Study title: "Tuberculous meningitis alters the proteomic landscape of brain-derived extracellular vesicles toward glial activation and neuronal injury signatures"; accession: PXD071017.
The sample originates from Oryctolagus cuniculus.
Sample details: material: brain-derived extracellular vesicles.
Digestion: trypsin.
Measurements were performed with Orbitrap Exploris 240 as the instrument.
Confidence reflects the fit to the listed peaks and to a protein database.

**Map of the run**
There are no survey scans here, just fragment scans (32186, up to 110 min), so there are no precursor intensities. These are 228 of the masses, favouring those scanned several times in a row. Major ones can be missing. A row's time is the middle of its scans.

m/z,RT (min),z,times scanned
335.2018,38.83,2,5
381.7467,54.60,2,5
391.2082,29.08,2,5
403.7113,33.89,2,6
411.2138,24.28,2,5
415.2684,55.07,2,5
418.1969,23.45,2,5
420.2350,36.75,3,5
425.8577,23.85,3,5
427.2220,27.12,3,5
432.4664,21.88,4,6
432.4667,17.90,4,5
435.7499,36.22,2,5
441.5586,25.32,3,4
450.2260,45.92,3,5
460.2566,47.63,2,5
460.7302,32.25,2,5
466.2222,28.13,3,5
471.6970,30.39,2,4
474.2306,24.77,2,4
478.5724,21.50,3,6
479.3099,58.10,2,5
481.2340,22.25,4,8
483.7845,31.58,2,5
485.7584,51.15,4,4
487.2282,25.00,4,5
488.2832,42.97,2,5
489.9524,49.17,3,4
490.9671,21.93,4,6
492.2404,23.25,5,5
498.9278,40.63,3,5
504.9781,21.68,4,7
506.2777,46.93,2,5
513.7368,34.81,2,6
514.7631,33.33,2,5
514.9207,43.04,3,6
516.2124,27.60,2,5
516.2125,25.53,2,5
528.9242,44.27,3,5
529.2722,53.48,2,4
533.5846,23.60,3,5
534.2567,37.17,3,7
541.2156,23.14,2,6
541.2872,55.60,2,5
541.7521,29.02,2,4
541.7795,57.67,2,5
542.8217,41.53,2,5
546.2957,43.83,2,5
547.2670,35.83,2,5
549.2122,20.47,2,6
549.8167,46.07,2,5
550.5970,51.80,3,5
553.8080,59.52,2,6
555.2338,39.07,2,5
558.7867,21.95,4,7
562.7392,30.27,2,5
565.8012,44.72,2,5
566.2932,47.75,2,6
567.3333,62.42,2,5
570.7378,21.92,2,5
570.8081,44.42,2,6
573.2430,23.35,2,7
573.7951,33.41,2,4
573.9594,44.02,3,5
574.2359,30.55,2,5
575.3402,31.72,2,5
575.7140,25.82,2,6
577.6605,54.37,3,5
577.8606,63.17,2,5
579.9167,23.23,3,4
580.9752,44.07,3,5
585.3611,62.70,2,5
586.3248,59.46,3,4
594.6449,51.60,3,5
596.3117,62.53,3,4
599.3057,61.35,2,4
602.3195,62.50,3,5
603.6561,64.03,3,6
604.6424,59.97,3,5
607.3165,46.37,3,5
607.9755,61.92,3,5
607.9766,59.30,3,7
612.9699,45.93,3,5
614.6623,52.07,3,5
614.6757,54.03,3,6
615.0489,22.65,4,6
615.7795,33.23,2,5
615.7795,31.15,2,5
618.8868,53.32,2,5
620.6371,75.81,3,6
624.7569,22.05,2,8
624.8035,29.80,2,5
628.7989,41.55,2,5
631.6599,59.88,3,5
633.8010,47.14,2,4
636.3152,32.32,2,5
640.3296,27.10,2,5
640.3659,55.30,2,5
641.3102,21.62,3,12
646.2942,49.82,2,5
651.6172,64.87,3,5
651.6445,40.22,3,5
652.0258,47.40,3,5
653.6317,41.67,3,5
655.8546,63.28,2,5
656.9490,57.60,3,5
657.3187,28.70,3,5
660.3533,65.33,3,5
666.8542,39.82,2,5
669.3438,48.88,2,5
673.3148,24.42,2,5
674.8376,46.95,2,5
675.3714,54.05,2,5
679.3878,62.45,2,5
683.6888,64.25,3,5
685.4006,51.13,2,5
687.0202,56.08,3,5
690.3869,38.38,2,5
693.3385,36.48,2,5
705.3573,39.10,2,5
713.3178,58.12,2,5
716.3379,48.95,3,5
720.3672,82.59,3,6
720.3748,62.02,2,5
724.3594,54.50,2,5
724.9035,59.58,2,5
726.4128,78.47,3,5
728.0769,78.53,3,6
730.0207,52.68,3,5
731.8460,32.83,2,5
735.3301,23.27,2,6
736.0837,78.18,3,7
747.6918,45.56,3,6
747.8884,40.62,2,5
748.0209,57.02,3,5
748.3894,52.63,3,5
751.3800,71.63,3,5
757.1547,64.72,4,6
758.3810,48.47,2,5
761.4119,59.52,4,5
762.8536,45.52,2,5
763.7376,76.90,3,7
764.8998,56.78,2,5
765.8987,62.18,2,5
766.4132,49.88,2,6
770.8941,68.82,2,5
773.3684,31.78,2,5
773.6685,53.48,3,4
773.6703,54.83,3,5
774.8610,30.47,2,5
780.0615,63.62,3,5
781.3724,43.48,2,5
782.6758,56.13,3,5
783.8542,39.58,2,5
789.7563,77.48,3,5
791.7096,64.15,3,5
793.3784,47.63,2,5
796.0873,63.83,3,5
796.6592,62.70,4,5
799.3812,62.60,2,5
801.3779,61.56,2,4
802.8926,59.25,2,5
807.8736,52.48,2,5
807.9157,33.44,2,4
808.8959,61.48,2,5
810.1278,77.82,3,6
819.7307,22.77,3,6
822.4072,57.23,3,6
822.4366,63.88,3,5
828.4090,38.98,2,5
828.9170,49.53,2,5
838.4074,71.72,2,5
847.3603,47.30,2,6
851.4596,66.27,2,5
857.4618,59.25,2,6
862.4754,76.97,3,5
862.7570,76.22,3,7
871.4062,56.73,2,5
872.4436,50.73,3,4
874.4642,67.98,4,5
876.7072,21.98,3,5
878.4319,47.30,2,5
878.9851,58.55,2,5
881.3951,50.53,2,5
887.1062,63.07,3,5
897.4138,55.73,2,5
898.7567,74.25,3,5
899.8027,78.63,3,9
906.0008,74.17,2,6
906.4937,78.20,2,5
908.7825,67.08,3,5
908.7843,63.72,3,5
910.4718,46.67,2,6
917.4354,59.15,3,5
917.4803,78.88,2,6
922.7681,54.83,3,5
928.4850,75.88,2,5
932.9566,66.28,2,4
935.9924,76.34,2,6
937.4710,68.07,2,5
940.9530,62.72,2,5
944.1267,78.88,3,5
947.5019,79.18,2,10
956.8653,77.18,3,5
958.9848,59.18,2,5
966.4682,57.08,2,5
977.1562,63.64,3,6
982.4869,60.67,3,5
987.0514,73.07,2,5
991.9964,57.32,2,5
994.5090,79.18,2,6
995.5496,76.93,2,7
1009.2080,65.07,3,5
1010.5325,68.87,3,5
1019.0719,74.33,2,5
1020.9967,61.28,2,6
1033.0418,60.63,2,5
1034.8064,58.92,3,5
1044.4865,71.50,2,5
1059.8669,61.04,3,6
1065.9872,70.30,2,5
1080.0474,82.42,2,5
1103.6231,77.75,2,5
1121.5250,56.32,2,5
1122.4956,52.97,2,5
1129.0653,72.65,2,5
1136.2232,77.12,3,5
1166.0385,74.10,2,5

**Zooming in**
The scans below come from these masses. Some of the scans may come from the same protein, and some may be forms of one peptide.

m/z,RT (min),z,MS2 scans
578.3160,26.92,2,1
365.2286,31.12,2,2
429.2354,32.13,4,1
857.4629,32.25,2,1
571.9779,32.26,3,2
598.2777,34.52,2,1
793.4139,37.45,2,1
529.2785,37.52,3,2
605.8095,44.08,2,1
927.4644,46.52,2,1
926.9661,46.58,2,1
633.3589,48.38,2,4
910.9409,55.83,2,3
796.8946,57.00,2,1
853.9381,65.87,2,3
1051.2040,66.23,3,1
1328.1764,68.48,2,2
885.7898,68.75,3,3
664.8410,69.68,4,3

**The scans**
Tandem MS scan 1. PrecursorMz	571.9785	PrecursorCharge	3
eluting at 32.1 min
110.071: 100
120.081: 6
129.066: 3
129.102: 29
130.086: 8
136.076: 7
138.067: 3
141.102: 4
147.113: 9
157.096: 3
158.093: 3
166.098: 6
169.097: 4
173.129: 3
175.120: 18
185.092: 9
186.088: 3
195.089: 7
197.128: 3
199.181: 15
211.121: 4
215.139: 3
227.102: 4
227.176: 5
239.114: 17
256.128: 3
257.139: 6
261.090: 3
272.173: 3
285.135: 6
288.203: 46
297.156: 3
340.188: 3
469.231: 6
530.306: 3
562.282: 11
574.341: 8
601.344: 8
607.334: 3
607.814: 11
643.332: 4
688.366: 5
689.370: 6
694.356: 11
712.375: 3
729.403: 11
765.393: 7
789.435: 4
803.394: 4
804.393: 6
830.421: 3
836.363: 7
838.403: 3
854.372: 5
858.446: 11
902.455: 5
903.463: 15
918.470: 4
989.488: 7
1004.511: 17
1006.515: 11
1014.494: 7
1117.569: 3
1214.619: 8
Fragment assignments: 147.113 y1+ +K, 789.435 y6+, 918.470 y7+ +E, 1117.569 y9+ +AQ, 1214.619 y10+ +P, 607.814 y10++, 643.332 y11++ +A, 227.176 b2+ +IL, 129.102 y1-H2O+, 130.086 y1-NH3+, 199.181 a2+, 297.156 int PAQ, 110.071 H immonium, 120.081 F immonium
Leading candidate: ILTTAPAQEFEHTKK
Chance of being right: 99%
Source protein: UTP--glucose-1-phosphate uridylyltransferase (UGP2, G1TI71)

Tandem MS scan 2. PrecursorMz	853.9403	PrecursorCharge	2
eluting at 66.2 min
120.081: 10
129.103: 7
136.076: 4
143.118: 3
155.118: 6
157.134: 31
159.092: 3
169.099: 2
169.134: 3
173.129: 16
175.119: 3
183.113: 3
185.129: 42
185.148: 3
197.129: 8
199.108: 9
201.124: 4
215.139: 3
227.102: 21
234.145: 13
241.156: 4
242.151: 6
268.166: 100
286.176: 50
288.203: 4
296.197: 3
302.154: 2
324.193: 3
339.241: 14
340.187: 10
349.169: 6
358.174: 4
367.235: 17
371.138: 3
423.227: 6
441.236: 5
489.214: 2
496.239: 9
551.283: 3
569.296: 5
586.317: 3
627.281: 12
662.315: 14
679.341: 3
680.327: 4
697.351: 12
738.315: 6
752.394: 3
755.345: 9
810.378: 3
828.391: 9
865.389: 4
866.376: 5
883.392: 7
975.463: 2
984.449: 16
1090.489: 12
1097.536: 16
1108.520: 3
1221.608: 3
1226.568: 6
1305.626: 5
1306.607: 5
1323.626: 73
Fragment assignments: 175.119 y1+ +R, 1108.520 y9+, 1221.608 y10+ +I, 302.154 b3+ +AMV, 975.463 y8-H2O+, 1090.489 y9-H2O+, 120.081 F immonium, 136.076 Y immonium
Leading candidate: AMVALIDVFHQYSGR
Chance of being right: 60%
Source protein: Protein S100-B (S100B, Q6YNR6), if the peptide is right

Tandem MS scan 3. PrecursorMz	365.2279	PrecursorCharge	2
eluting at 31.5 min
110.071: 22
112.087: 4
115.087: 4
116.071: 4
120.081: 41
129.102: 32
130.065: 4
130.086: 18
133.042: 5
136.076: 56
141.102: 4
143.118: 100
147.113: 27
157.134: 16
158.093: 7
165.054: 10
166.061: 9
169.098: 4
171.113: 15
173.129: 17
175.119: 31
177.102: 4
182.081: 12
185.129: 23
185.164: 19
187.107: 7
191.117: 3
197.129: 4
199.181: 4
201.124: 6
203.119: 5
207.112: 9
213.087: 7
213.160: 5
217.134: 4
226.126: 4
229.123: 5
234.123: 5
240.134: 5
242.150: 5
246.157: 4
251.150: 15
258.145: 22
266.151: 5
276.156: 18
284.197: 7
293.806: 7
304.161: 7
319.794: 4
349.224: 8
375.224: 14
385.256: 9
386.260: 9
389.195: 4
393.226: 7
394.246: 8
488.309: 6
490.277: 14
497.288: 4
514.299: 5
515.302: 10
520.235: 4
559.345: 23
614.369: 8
Fragment assignments: 147.113 y1+ +K, 276.156 y2+ +E, 375.224 y3+ +V, 488.309 y4+ +L, 559.345 y5+ +A, 171.113 b2+ +GI, 242.150 b3+ +A, 129.102 y1-H2O+, 130.086 y1-NH3+, 258.145 y2-H2O+, 143.118 a2+, 284.197 int ALV
Leading candidate: GIALVEK
Chance of being right: 98%
Source protein: Aldo-keto reductase family 7 like/pseudo (AKR7L, G1SCQ1)

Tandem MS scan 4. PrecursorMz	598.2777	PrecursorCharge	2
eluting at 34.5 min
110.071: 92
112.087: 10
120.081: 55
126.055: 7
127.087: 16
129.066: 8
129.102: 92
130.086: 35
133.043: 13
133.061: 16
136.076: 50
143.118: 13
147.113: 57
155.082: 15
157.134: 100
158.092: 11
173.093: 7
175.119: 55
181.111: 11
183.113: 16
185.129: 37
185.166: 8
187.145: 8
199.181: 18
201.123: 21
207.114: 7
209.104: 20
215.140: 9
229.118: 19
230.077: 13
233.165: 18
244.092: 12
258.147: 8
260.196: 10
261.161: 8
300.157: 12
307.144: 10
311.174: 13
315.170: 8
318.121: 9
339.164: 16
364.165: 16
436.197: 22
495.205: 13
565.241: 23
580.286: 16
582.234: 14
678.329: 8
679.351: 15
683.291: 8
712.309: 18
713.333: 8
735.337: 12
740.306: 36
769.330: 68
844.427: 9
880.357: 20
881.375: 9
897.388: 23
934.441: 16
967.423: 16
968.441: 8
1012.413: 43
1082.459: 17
Fragment assignments: 147.113 y1+ +K, 307.144 y2+ +C(cam), 364.165 y3+ +G, 495.205 y4+ +M, 582.234 y5+ +S, 683.291 y6+ +T, 740.306 y7+ +G, 967.423 y10+ +GGL, 1082.459 y11+ +N(deam), 229.118 b2+ +LN(deam), 129.102 y1-H2O+, 130.086 y1-NH3+, 201.123 a2+, 258.147 a3+, 133.043 C(cam) immonium
Leading candidate: LN(deam)GGLGTSMGC(cam)K
Chance of being right: 99%
Source protein: UTP--glucose-1-phosphate uridylyltransferase (UGP2, G1TI71)

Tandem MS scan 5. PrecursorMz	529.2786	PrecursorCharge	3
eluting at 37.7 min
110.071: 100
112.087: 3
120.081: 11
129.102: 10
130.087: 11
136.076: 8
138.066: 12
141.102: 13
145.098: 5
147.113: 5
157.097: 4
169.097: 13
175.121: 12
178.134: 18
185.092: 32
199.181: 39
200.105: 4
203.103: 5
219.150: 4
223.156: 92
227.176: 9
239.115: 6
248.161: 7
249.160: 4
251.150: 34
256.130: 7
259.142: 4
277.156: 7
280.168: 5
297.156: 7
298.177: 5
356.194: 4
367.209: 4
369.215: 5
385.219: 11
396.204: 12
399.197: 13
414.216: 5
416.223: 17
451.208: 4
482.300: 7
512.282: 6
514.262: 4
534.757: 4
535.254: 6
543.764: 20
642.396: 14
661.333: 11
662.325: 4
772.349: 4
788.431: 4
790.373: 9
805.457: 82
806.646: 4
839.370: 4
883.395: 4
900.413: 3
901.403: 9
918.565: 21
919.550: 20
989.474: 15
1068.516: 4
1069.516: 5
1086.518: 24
Compared with scan 1, this peptide measures about 128.10 Da lighter. The peaks in common include that scan's b2+ and y1+. Shifted by that mass, divided by the ion's charge: scan 1's y6+ to 661.333 (y5+ here), y7+ to 790.373 (y6+ here), y9+ to 989.474 (y8+ here), y10+ to 1086.518 (y9+ here), y10++ to 543.764 (y9++ here).
Fragment assignments: 147.113 y1+ +K, 248.161 y2+ +T, 385.219 y3+ +H, 514.262 y4+ +E, 661.333 y5+ +F, 790.373 y6+ +E, 989.474 y8+ +AQ, 1086.518 y9+ +P, 543.764 y9++, 227.176 b2+ +IL, 129.102 y1-H2O+, 130.087 y1-NH3+, 367.209 y3-H2O+, 900.413 y7-H2O+, 901.403 y7-NH3+, 451.208 y7-NH3++, 1068.516 y9-H2O+, 534.757 y9-H2O++, 535.254 y9-NH3++, 482.300 b5-H2O+, 199.181 a2+, 297.156 int PAQ, 110.071 H immonium, 120.081 F immonium, 1069.516 y9-H2O+ isotope
Leading candidate: ILTTAPAQEFEHTK
Chance of being right: 99%
Source protein: UTP--glucose-1-phosphate uridylyltransferase (UGP2, G1TI71)
Likely interfering peptide: HIYLLPSGR [z=2] - 175.121 y1+, 251.150 b2+, 414.216 b3+, 416.223 y4+, 642.396 y6+, 805.457 y7+

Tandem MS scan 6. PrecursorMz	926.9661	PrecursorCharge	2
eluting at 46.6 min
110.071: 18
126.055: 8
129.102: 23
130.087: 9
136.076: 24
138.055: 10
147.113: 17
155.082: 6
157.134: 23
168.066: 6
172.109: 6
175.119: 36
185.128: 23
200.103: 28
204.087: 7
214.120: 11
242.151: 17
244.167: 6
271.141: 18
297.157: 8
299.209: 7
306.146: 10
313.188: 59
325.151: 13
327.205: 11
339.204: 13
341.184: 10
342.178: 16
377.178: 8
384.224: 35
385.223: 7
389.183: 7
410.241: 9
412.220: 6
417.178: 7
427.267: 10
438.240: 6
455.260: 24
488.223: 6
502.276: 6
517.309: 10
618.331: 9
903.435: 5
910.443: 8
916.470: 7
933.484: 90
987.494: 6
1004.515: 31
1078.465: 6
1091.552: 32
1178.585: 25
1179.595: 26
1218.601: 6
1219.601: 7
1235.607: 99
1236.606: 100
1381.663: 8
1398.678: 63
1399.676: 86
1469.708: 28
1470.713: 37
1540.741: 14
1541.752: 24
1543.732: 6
Fragment assignments: 175.119 y1+ +R, 517.309 y5+, 933.484 y9+, 1004.515 y10+ +A, 1091.552 y11+ +S, 1178.585 y12+ +S, 1235.607 y13+ +G, 1398.678 y14+ +Y, 1469.708 y15+ +A, 1540.741 y16+ +A, 185.128 b2+ +AL, 313.188 b3+ +Q, 384.224 b4+ +A, 455.260 b5+ +A, 618.331 b6+ +Y, 987.494 y10-NH3+, 438.240 b5-NH3+, 157.134 a2+, 427.267 a5+, 172.109 int QA-CO, 200.103 int QA, 242.151 int LQ, 271.141 int QAA, 306.146 int AAY, 417.178 int PSMT, 136.076 Y immonium, 1179.595 y12+ isotope, 1236.606 y13+ isotope, 1399.676 y14+ isotope, 1470.713 y15+ isotope, 1541.752 y16+ isotope
Leading candidate: ALQAAYGSSAPSMTSAALR
Chance of being right: 99%
Source protein: Aldo-keto reductase family 7 like/pseudo (AKR7L, G1SCQ1)

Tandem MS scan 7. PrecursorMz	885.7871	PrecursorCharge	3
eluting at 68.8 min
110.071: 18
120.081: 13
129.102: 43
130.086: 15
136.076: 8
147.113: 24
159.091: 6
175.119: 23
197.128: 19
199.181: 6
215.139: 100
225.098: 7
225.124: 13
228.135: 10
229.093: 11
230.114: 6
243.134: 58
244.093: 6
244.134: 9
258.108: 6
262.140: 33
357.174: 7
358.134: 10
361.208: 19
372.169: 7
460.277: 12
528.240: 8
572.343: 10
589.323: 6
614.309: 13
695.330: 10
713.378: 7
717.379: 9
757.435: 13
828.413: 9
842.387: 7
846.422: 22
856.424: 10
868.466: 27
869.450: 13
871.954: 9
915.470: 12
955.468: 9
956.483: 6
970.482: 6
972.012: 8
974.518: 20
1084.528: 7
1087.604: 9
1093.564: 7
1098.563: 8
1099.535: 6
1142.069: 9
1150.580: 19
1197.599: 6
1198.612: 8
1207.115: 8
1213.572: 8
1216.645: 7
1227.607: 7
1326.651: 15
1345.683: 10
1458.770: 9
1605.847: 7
Fragment assignments: 147.113 y1+ +K, 262.140 y2+ +D, 361.208 y3+ +V, 460.277 y4+ +V, 589.323 y5+ +E, 717.379 y6+ +Q, 846.422 y7+ +E, 974.518 y8+ +K, 1087.604 y9+ +I, 1216.645 y10+ +E, 1345.683 y11+ +E, 1458.770 y12+ +L, 1605.847 y13+ +F, 871.954 y14++ +H, 915.470 y15++ +S, 972.012 y16++ +L, 1093.564 y18++ +NE, 1150.580 y19++ +N, 1207.115 y20++ +I, 243.134 b2+ +EL, 1197.599 b10+, 129.102 y1-H2O+, 130.086 y1-NH3+, 244.134 y2-H2O+, 828.413 y7-H2O+, 1142.069 y19-NH3++, 225.124 b2-H2O+, 695.330 b6-H2O+, 215.139 a2+, 225.098 int SH, 228.135 int IN, 229.093 int NN, 230.114 int EQ-CO, 244.093 int NE, 258.108 int EQ, 358.134 int NNE, 372.169 int SHF, 110.071 H immonium, 120.081 F immonium, 1198.612 b10+ isotope
Leading candidate: ELINNELSHFLEEIKEQEVVDK
Chance of being right: 99%
Source protein: Protein S100-B (S100B, Q6YNR6)

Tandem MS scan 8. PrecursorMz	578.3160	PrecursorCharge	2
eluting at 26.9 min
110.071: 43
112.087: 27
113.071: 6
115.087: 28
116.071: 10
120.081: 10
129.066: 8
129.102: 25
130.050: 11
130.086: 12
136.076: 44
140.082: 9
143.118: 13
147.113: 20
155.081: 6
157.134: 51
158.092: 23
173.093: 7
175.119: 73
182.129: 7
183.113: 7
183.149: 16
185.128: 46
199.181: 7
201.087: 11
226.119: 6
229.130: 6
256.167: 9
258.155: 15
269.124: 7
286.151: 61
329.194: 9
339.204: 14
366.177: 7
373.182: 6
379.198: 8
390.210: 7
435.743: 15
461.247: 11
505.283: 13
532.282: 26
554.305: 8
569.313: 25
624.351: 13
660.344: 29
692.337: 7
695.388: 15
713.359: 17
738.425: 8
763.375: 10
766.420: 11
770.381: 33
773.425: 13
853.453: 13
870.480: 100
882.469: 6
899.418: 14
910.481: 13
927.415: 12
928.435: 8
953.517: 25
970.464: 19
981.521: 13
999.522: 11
Fragment assignments: 175.119 y1+ +R, 390.210 y4+ +SGA, 461.247 y5+ +A, 532.282 y6+ +A, 660.344 y7+ +Q, 773.425 y8+ +L, 870.480 y9+ +P, 435.743 y9++, 130.050 b1+ +(ac)-S, 286.151 b2+ +R, 624.351 b5+ +PLQ, 695.388 b6+ +A, 766.420 b7+ +A, 853.453 b8+ +S, 910.481 b9+ +G, 981.521 b10+ +A, 158.092 y1-NH3+, 229.130 y2-NH3+, 373.182 y4-NH3+, 505.283 y10-NH3++, 269.124 b2-NH3+, 366.177 b3-NH3+, 258.155 a2+, 738.425 a7+, 953.517 a10+, 569.313 precursor-H2O++, 129.066 int GA, 339.204 int PLQ, 112.087 R-NH3 immonium
Leading candidate: (ac)-SRPLQAASGAR
Chance of being right: 99%
Source protein: Aldo-keto reductase family 7 like/pseudo (AKR7L, G1SCQ1)

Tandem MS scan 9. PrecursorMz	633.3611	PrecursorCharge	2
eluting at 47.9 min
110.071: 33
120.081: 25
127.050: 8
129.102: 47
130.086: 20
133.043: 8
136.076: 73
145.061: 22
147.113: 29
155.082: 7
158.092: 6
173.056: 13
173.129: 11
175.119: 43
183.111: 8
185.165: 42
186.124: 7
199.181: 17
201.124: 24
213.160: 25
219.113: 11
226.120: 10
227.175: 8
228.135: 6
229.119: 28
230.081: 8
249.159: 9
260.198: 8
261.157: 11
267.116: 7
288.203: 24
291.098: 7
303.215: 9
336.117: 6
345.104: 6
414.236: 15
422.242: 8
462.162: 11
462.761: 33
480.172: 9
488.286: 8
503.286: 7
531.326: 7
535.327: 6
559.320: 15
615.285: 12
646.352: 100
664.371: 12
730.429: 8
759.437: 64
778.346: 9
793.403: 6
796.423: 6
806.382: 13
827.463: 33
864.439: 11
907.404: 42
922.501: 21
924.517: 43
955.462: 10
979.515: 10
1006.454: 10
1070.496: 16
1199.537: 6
Fragment assignments: 147.113 y1+ +K, 261.157 y2+ +N, 503.286 y4+ +LE, 827.463 y8+, 414.236 y8++, 924.517 y9+ +P, 462.761 y9++, 229.119 b2+ +ID, 664.371 b7+, 129.102 y1-H2O+, 130.086 y1-NH3+, 646.352 b7-H2O+, 201.124 a2+, 226.120 int PGA, 228.135 int GAV, 422.242 int PPGAV, 535.327 int PPGAVL
Leading candidate: IDIPPGAVLENK
Chance of being right: 99%
Source protein: UTP--glucose-1-phosphate uridylyltransferase (UGP2, G1TI71)

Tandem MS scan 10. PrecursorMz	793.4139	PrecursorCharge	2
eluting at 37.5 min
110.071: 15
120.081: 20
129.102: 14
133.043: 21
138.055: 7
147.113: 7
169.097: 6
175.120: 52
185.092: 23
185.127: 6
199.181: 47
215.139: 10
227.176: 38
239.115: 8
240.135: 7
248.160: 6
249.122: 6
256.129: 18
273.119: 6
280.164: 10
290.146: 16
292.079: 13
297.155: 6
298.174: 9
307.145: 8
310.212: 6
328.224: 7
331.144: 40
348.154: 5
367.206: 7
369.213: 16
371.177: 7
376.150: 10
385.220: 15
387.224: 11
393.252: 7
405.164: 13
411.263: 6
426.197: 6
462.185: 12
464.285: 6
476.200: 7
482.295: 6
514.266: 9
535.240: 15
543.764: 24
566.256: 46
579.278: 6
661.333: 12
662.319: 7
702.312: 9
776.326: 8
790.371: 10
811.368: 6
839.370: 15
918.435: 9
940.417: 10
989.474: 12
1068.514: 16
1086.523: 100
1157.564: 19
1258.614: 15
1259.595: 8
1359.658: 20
The same neutral mass as scan 5, at another charge and at about the same time. Shared peaks include that scan's y2+, y3+, y4+, y5+, y6+, y8+, y9+ and y9++.
Fragment assignments: 147.113 y1+ +K, 248.160 y2+ +T, 385.220 y3+ +H, 514.266 y4+ +E, 661.333 y5+ +F, 790.371 y6+ +E, 918.435 y7+ +Q, 989.474 y8+ +A, 1086.523 y9+ +P, 543.764 y9++, 1157.564 y10+ +A, 579.278 y10++, 1258.614 y11+ +T, 1359.658 y12+ +T, 227.176 b2+ +IL, 328.224 b3+ +T, 129.102 y1-H2O+, 367.206 y3-H2O+, 1068.514 y9-H2O+, 310.212 b3-H2O+, 411.263 b4-H2O+, 482.295 b5-H2O+, 199.181 a2+, 169.097 int AP, 215.139 int LT, 239.115 int HT, 240.135 int APA, 297.155 int PAQ, 387.224 int LTTA, 426.197 int PAQE, 702.312 int PAQEFE, 110.071 H immonium, 120.081 F immonium
Leading candidate: ILTTAPAQEFEHTK
Chance of being right: 99%
Source protein: UTP--glucose-1-phosphate uridylyltransferase (UGP2, G1TI71)

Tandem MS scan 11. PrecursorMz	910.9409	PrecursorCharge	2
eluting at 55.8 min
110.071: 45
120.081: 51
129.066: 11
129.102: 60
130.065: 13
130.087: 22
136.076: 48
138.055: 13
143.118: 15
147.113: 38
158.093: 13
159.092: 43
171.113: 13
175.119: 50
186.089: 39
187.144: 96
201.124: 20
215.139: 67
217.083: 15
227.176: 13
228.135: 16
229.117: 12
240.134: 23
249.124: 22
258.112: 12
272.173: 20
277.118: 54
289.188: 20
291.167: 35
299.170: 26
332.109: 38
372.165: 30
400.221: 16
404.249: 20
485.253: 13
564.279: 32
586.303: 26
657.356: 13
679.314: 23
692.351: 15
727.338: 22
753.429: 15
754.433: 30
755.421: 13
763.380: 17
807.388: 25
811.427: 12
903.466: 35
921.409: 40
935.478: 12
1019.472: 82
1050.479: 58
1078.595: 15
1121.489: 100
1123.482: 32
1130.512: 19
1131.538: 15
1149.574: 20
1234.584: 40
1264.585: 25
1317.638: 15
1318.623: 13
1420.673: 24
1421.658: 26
Fragment assignments: no assignments
Leading candidate: not identified

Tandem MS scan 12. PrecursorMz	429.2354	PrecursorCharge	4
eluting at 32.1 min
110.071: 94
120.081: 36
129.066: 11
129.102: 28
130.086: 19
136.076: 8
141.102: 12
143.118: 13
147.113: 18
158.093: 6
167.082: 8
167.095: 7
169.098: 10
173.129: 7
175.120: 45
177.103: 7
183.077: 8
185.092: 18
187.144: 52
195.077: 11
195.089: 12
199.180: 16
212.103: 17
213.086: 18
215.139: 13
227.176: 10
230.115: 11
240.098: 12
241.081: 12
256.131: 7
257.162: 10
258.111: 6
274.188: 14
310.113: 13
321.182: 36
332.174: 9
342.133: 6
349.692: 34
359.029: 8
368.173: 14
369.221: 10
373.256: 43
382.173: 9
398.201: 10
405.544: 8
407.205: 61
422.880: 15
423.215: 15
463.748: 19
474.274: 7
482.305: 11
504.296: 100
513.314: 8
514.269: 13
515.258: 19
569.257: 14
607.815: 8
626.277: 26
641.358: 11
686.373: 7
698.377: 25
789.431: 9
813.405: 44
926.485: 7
Same neutral mass as scan 1, in a different charge state and at about the same time. Recurring here: that scan's b2+, y1+, y6+ and y10++.
Fragment assignments: 147.113 y1+ +K, 513.314 y4+ +HTK, 257.162 y4++, 789.431 y6+ +FE, 607.815 y10++, 405.544 y10+++, 227.176 b2+ +IL, 129.102 y1-H2O+, 130.086 y1-NH3+, 515.258 y8-NH3++, 482.305 b5-H2O+, 199.180 a2+, 110.071 H immonium, 120.081 F immonium
Leading candidate: ILTTAPAQEFEHTKK
Chance of being right: 90%
Source protein: UTP--glucose-1-phosphate uridylyltransferase (UGP2, G1TI71)
Likely interfering peptide: QETLDGHMVVR [z=3] - 175.120 y1+, 258.111 b2+, 274.188 y2+, 373.256 y3+, 504.296 y4+, 641.358 y5+, 698.377 y6+, 813.405 y7+, 926.485 y8+

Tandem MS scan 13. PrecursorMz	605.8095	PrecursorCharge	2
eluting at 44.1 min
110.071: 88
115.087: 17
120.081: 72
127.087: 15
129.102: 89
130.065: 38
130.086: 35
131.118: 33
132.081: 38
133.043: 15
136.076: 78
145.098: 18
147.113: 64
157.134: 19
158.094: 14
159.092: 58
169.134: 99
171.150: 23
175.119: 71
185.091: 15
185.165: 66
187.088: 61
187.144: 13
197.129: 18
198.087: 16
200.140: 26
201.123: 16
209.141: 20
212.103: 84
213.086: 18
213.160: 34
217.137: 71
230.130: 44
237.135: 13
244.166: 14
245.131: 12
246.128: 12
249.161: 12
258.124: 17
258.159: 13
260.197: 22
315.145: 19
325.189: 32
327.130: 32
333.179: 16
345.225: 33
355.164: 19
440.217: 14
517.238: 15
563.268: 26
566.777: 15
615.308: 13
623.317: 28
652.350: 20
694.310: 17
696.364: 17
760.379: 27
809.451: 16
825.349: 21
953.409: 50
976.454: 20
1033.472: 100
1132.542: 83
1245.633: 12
Fragment assignments: 147.113 y1+ +K, 260.197 y2+ +I, 696.364 y6+, 809.451 y7+ +L, 129.102 y1-H2O+, 130.086 y1-NH3+, 246.128 a2+, 133.043 C(cam) immonium, 136.076 Y immonium
Leading candidate: LC(cam)QLSYADIK
Chance of being right: 90%
Source protein: NAD-capped RNA hydrolase NUDT12 (NUDT12, G1TE35)
Likely interfering peptide: IMDPNIVGSEHYDVAR [z=3] - 175.119 y1+, 245.131 b2+, 345.225 y3+, 623.317 y5+, 760.379 y6+, 976.454 y8+, 1033.472 y9+, 1132.542 y10+

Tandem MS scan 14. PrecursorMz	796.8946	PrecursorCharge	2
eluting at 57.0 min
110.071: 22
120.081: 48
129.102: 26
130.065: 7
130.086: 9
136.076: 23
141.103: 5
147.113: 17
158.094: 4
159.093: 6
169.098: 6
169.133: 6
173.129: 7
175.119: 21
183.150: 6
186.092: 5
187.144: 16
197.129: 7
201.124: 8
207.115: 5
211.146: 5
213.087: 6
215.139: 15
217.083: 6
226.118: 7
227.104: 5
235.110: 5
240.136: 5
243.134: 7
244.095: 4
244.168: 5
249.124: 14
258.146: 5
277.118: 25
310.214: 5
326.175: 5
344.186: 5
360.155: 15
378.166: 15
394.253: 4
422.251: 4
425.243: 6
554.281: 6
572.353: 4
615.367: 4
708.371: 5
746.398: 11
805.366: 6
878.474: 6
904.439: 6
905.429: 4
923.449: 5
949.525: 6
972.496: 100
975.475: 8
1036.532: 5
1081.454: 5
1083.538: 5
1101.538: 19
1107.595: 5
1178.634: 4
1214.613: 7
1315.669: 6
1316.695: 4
Fragment assignments: 175.119 y1+ +R, 746.398 y7+, 972.496 y9+ +PE, 1101.538 y10+ +E, 1214.613 y11+ +L, 1315.669 y12+ +T, 277.118 b2+ +FE, 378.166 b3+ +T, 158.094 y1-NH3+, 360.155 b3-H2O+, 249.124 a2+, 187.144 int TL-CO, 197.129 int TL-H2O, 215.139 int TL, 227.104 int EP, 243.134 int LE, 120.081 F immonium
Leading candidate: FETLEPEMNALAAR as its M+1 isotope
Chance of being right: 90%
Source protein: Spectrin beta chain (SPTBN2, G1T7I5)

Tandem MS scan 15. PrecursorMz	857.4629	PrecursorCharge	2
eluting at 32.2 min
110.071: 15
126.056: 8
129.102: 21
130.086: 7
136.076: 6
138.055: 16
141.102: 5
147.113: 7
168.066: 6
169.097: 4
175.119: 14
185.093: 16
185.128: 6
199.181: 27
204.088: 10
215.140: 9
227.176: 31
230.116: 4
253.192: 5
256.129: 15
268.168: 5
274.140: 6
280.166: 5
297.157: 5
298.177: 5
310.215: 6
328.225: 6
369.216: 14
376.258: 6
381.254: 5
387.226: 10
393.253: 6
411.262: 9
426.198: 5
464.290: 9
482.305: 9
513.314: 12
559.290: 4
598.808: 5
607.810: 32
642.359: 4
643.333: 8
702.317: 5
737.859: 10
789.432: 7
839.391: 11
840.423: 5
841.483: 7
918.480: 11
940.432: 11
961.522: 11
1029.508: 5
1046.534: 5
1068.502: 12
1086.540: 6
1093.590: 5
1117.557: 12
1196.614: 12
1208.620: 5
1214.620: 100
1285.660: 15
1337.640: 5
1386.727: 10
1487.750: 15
Same neutral mass as scan 12, in a different charge state and at about the same time. The peaks in common include that scan's b2+, y1+, y4+, y6+ and y10++.
Fragment assignments: 147.113 y1+ +K, 376.258 y3+ +TK, 513.314 y4+ +H, 642.359 y5+ +E, 789.432 y6+ +F, 918.480 y7+ +E, 1046.534 y8+ +Q, 1117.557 y9+ +A, 559.290 y9++, 1214.620 y10+ +P, 607.810 y10++, 1285.660 y11+ +A, 643.333 y11++, 1386.727 y12+ +T, 1487.750 y13+ +T, 227.176 b2+ +IL, 328.225 b3+ +T, 129.102 y1-H2O+, 130.086 y1-NH3+, 1029.508 y8-NH3+, 1196.614 y10-H2O+, 598.808 y10-H2O++, 310.215 b3-H2O+, 411.262 b4-H2O+, 482.305 b5-H2O+, 199.181 a2+, 141.102 int AP-CO, 169.097 int AP, 215.140 int LT, 256.129 int TTA-H2O, 274.140 int TTA, 297.157 int PAQ, 387.226 int LTTA, 426.198 int PAQE, 702.317 int PAQEFE, 110.071 H immonium
Leading candidate: ILTTAPAQEFEHTKK
Chance of being right: 99%
Source protein: UTP--glucose-1-phosphate uridylyltransferase (UGP2, G1TI71)

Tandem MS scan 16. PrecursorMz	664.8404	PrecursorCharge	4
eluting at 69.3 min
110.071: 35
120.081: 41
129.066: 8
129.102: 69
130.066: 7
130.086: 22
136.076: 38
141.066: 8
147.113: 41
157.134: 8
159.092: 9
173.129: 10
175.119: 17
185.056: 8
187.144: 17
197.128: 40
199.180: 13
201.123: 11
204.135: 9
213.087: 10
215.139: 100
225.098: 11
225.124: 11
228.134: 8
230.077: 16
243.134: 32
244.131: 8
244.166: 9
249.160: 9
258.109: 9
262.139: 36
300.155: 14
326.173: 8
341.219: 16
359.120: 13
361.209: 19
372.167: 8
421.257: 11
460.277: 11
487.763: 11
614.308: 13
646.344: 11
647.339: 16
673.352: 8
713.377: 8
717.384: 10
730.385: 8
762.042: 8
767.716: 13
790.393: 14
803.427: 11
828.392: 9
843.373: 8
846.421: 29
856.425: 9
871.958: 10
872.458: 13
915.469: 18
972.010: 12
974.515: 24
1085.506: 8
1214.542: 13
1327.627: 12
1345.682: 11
Fragment assignments: 147.113 y1+ +K, 262.139 y2+ +D, 361.209 y3+ +V, 460.277 y4+ +V, 717.384 y6+ +QE, 846.421 y7+ +E, 974.515 y8+ +K, 487.763 y8++, 1345.682 y11+ +EEI, 673.352 y11++, 803.427 y13++ +FL, 871.958 y14++ +H, 915.469 y15++ +S, 972.010 y16++ +L, 767.716 y19+++ +NN(deam)E, 243.134 b2+ +EL, 129.102 y1-H2O+, 130.086 y1-NH3+, 244.131 y2-H2O+, 225.124 b2-H2O+, 215.139 a2+, 173.129 int LS-CO, 201.123 int LS, 225.098 int SH, 228.134 int IN, 230.077 int NN(deam), 258.109 int EQ, 341.219 int LIN, 359.120 int NN(deam)E, 372.167 int SHF, 110.071 H immonium, 120.081 F immonium, 872.458 y14++ isotope
Leading candidate: ELINN(deam)ELSHFLEEIKEQEVVDK
Chance of being right: 35%
Not ruled out: ELIN(deam)NELSHFLEEIKEQEVVDK (35%); ELINNELSHFLEEIKEQEVVDK as its M+1 isotope (20%)
Source protein: Protein S100-B (S100B, Q6YNR6)

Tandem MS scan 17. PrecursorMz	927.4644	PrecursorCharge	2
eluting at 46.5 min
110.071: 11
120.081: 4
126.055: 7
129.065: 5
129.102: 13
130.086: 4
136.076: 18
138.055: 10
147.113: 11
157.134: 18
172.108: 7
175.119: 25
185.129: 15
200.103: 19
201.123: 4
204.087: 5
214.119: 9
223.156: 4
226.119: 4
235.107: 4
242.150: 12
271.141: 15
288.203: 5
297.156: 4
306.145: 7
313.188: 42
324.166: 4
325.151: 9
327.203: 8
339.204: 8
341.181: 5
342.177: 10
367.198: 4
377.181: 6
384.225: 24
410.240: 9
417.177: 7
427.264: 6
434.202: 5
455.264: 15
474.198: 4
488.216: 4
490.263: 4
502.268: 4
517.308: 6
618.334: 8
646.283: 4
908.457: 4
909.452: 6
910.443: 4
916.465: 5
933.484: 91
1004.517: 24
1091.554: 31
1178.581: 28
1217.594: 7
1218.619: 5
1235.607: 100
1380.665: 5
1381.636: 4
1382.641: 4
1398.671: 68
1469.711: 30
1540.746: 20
Fragment assignments: 175.119 y1+ +R, 288.203 y2+ +L, 517.308 y5+ +SAA, 933.484 y9+, 1004.517 y10+ +A, 1091.554 y11+ +S, 1178.581 y12+ +S, 1235.607 y13+ +G, 1398.671 y14+ +Y, 1469.711 y15+ +A, 1540.746 y16+ +A, 185.129 b2+ +AL, 313.188 b3+ +Q, 384.225 b4+ +A, 455.264 b5+ +A, 916.465 y9-NH3+, 1217.594 y13-H2O+, 1380.665 y14-H2O+, 1381.636 y14-NH3+, 367.198 b4-NH3+, 157.134 a2+, 427.264 a5+, 172.108 int QA-CO, 200.103 int QA, 235.107 int AY, 242.150 int LQ, 271.141 int QAA, 306.145 int AAY, 434.202 int QAAY, 136.076 Y immonium, 1382.641 y14-NH3+ isotope
Leading candidate: ALQAAYGSSAPSMTSAALR as its M+1 isotope
Chance of being right: 99%
Source protein: Aldo-keto reductase family 7 like/pseudo (AKR7L, G1SCQ1)

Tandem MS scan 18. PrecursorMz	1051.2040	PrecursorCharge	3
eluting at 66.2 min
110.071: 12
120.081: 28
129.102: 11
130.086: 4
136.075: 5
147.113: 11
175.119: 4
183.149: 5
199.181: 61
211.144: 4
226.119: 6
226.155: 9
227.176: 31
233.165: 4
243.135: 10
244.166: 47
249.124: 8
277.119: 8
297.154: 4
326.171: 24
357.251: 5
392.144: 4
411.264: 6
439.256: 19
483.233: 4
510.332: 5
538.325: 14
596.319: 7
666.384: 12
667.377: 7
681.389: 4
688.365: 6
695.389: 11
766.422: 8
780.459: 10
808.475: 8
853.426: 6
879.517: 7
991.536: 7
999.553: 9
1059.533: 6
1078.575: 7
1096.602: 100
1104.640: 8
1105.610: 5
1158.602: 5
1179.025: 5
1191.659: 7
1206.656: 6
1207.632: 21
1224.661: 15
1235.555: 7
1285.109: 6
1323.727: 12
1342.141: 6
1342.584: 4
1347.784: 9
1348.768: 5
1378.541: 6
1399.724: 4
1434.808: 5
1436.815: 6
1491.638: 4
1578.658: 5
Fragment assignments: 147.113 y1+ +K, 244.166 y2+ +P, 357.251 y3+ +I, 1347.784 y12+, 1434.808 y13+ +S, 227.176 b2+ +II, 129.102 y1-H2O+, 130.086 y1-NH3+, 226.155 y2-H2O+, 199.181 a2+, 297.154 int PQA, 392.144 int FED, 483.233 int PTHF, 596.319 int PTHFL, 695.389 int PTHFLV, 110.071 H immonium, 120.081 F immonium
Leading candidate: IIFEDDQC(cam)LAFHDISPQAPTHFLVIPK
Chance of being right: 60%
Source protein: Adenosine 5'-monophosphoramidase HINT1 (HINT1, P80912), if the peptide is right

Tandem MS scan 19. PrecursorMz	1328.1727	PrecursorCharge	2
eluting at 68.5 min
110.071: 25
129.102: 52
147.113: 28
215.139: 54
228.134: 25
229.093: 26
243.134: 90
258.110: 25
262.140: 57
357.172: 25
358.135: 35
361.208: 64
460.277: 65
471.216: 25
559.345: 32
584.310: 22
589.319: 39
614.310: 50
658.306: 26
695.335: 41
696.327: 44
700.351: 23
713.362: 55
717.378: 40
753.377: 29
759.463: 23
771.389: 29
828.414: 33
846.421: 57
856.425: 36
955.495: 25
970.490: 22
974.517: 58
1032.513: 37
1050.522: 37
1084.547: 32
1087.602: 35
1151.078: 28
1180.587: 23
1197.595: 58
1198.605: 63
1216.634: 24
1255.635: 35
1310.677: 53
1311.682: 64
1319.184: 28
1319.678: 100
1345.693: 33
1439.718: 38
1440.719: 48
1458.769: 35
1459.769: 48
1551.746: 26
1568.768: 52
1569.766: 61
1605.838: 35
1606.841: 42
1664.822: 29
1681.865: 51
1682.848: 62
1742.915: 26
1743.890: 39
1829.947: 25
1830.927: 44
The same neutral mass as scan 7, in a different charge state and at about the same time. Shared peaks include that scan's y6+, y7+, y8+, y9+, y10+, y11+, y12+ and y13+.
Fragment assignments: 147.113 y1+ +K, 262.140 y2+ +D, 361.208 y3+ +V, 460.277 y4+ +V, 589.319 y5+ +E, 717.378 y6+ +Q, 846.421 y7+ +E, 974.517 y8+ +K, 1087.602 y9+ +I, 1216.634 y10+ +E, 1345.693 y11+ +E, 1458.769 y12+ +L, 1605.838 y13+ +F, 243.134 b2+ +EL, 584.310 b5+ +INN, 1050.522 b9+, 1197.595 b10+ +F, 1310.677 b11+ +L, 1439.718 b12+ +E, 1568.768 b13+ +E, 129.102 y1-H2O+, 700.351 y6-NH3+, 828.414 y7-H2O+, 1084.547 y18-H2O++, 1198.605 y20-NH3++, 695.335 b6-H2O+, 696.327 b6-NH3+, 1032.513 b9-H2O+, 1551.746 b13-NH3+, 1664.822 b14-NH3+, 215.139 a2+, 1319.184 precursor-H2O++, 1319.678 precursor-NH3++, 228.134 int IN, 229.093 int NN, 258.110 int EQ, 358.135 int NNE, 110.071 H immonium, 1311.682 b11+ isotope, 1440.719 b12+ isotope, 1459.769 y12+ isotope, 1569.766 b13+ isotope, 1606.841 y13+ isotope
Leading candidate: ELINNELSHFLEEIKEQEVVDK
Chance of being right: 99%
Source protein: Protein S100-B (S100B, Q6YNR6)

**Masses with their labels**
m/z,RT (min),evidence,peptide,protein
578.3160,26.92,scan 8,(ac)-SRPLQAASGAR,AKR7L
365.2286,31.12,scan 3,GIALVEK,AKR7L
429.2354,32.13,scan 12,ILTTAPAQEFEHTKK,UGP2
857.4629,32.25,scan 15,ILTTAPAQEFEHTKK,UGP2
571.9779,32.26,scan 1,ILTTAPAQEFEHTKK,UGP2
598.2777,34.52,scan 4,LN(deam)GGLGTSMGC(cam)K,UGP2
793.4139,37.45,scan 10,ILTTAPAQEFEHTK,UGP2
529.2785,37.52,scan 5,ILTTAPAQEFEHTK,UGP2
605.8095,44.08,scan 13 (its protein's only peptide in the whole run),LC(cam)QLSYADIK,NUDT12 (rests on one peptide)
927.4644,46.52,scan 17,ALQAAYGSSAPSMTSAALR as its M+1 isotope,AKR7L
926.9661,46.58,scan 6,ALQAAYGSSAPSMTSAALR,AKR7L
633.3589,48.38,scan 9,IDIPPGAVLENK,UGP2
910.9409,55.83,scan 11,unknown,-
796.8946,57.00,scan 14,FETLEPEMNALAAR as its M+1 isotope,SPTBN2
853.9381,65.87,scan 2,AMVALIDVFHQYSGR (uncertain),"S100B, if the peptide is right"
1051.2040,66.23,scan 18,IIFEDDQC(cam)LAFHDISPQAPTHFLVIPK (uncertain),"HINT1, if the peptide is right"
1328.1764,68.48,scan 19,ELINNELSHFLEEIKEQEVVDK,S100B
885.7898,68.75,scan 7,ELINNELSHFLEEIKEQEVVDK,S100B
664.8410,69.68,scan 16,ELINN(deam)ELSHFLEEIKEQEVVDK (modification uncertain),S100B

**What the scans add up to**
- Scans 1, 4, 5, 9, 10, 12 and 15: 4 peptides of UTP--glucose-1-phosphate uridylyltransferase (UGP2, G1TI71). These scans cover residues 48-62, 122-133 and 495-506 of its 517 residues.
- Scans 3, 6, 8 and 17: 3 peptides of Aldo-keto reductase family 7 like/pseudo (AKR7L, G1SCQ1). These scans cover residues 31-41 and 252-277 of its 339 residues.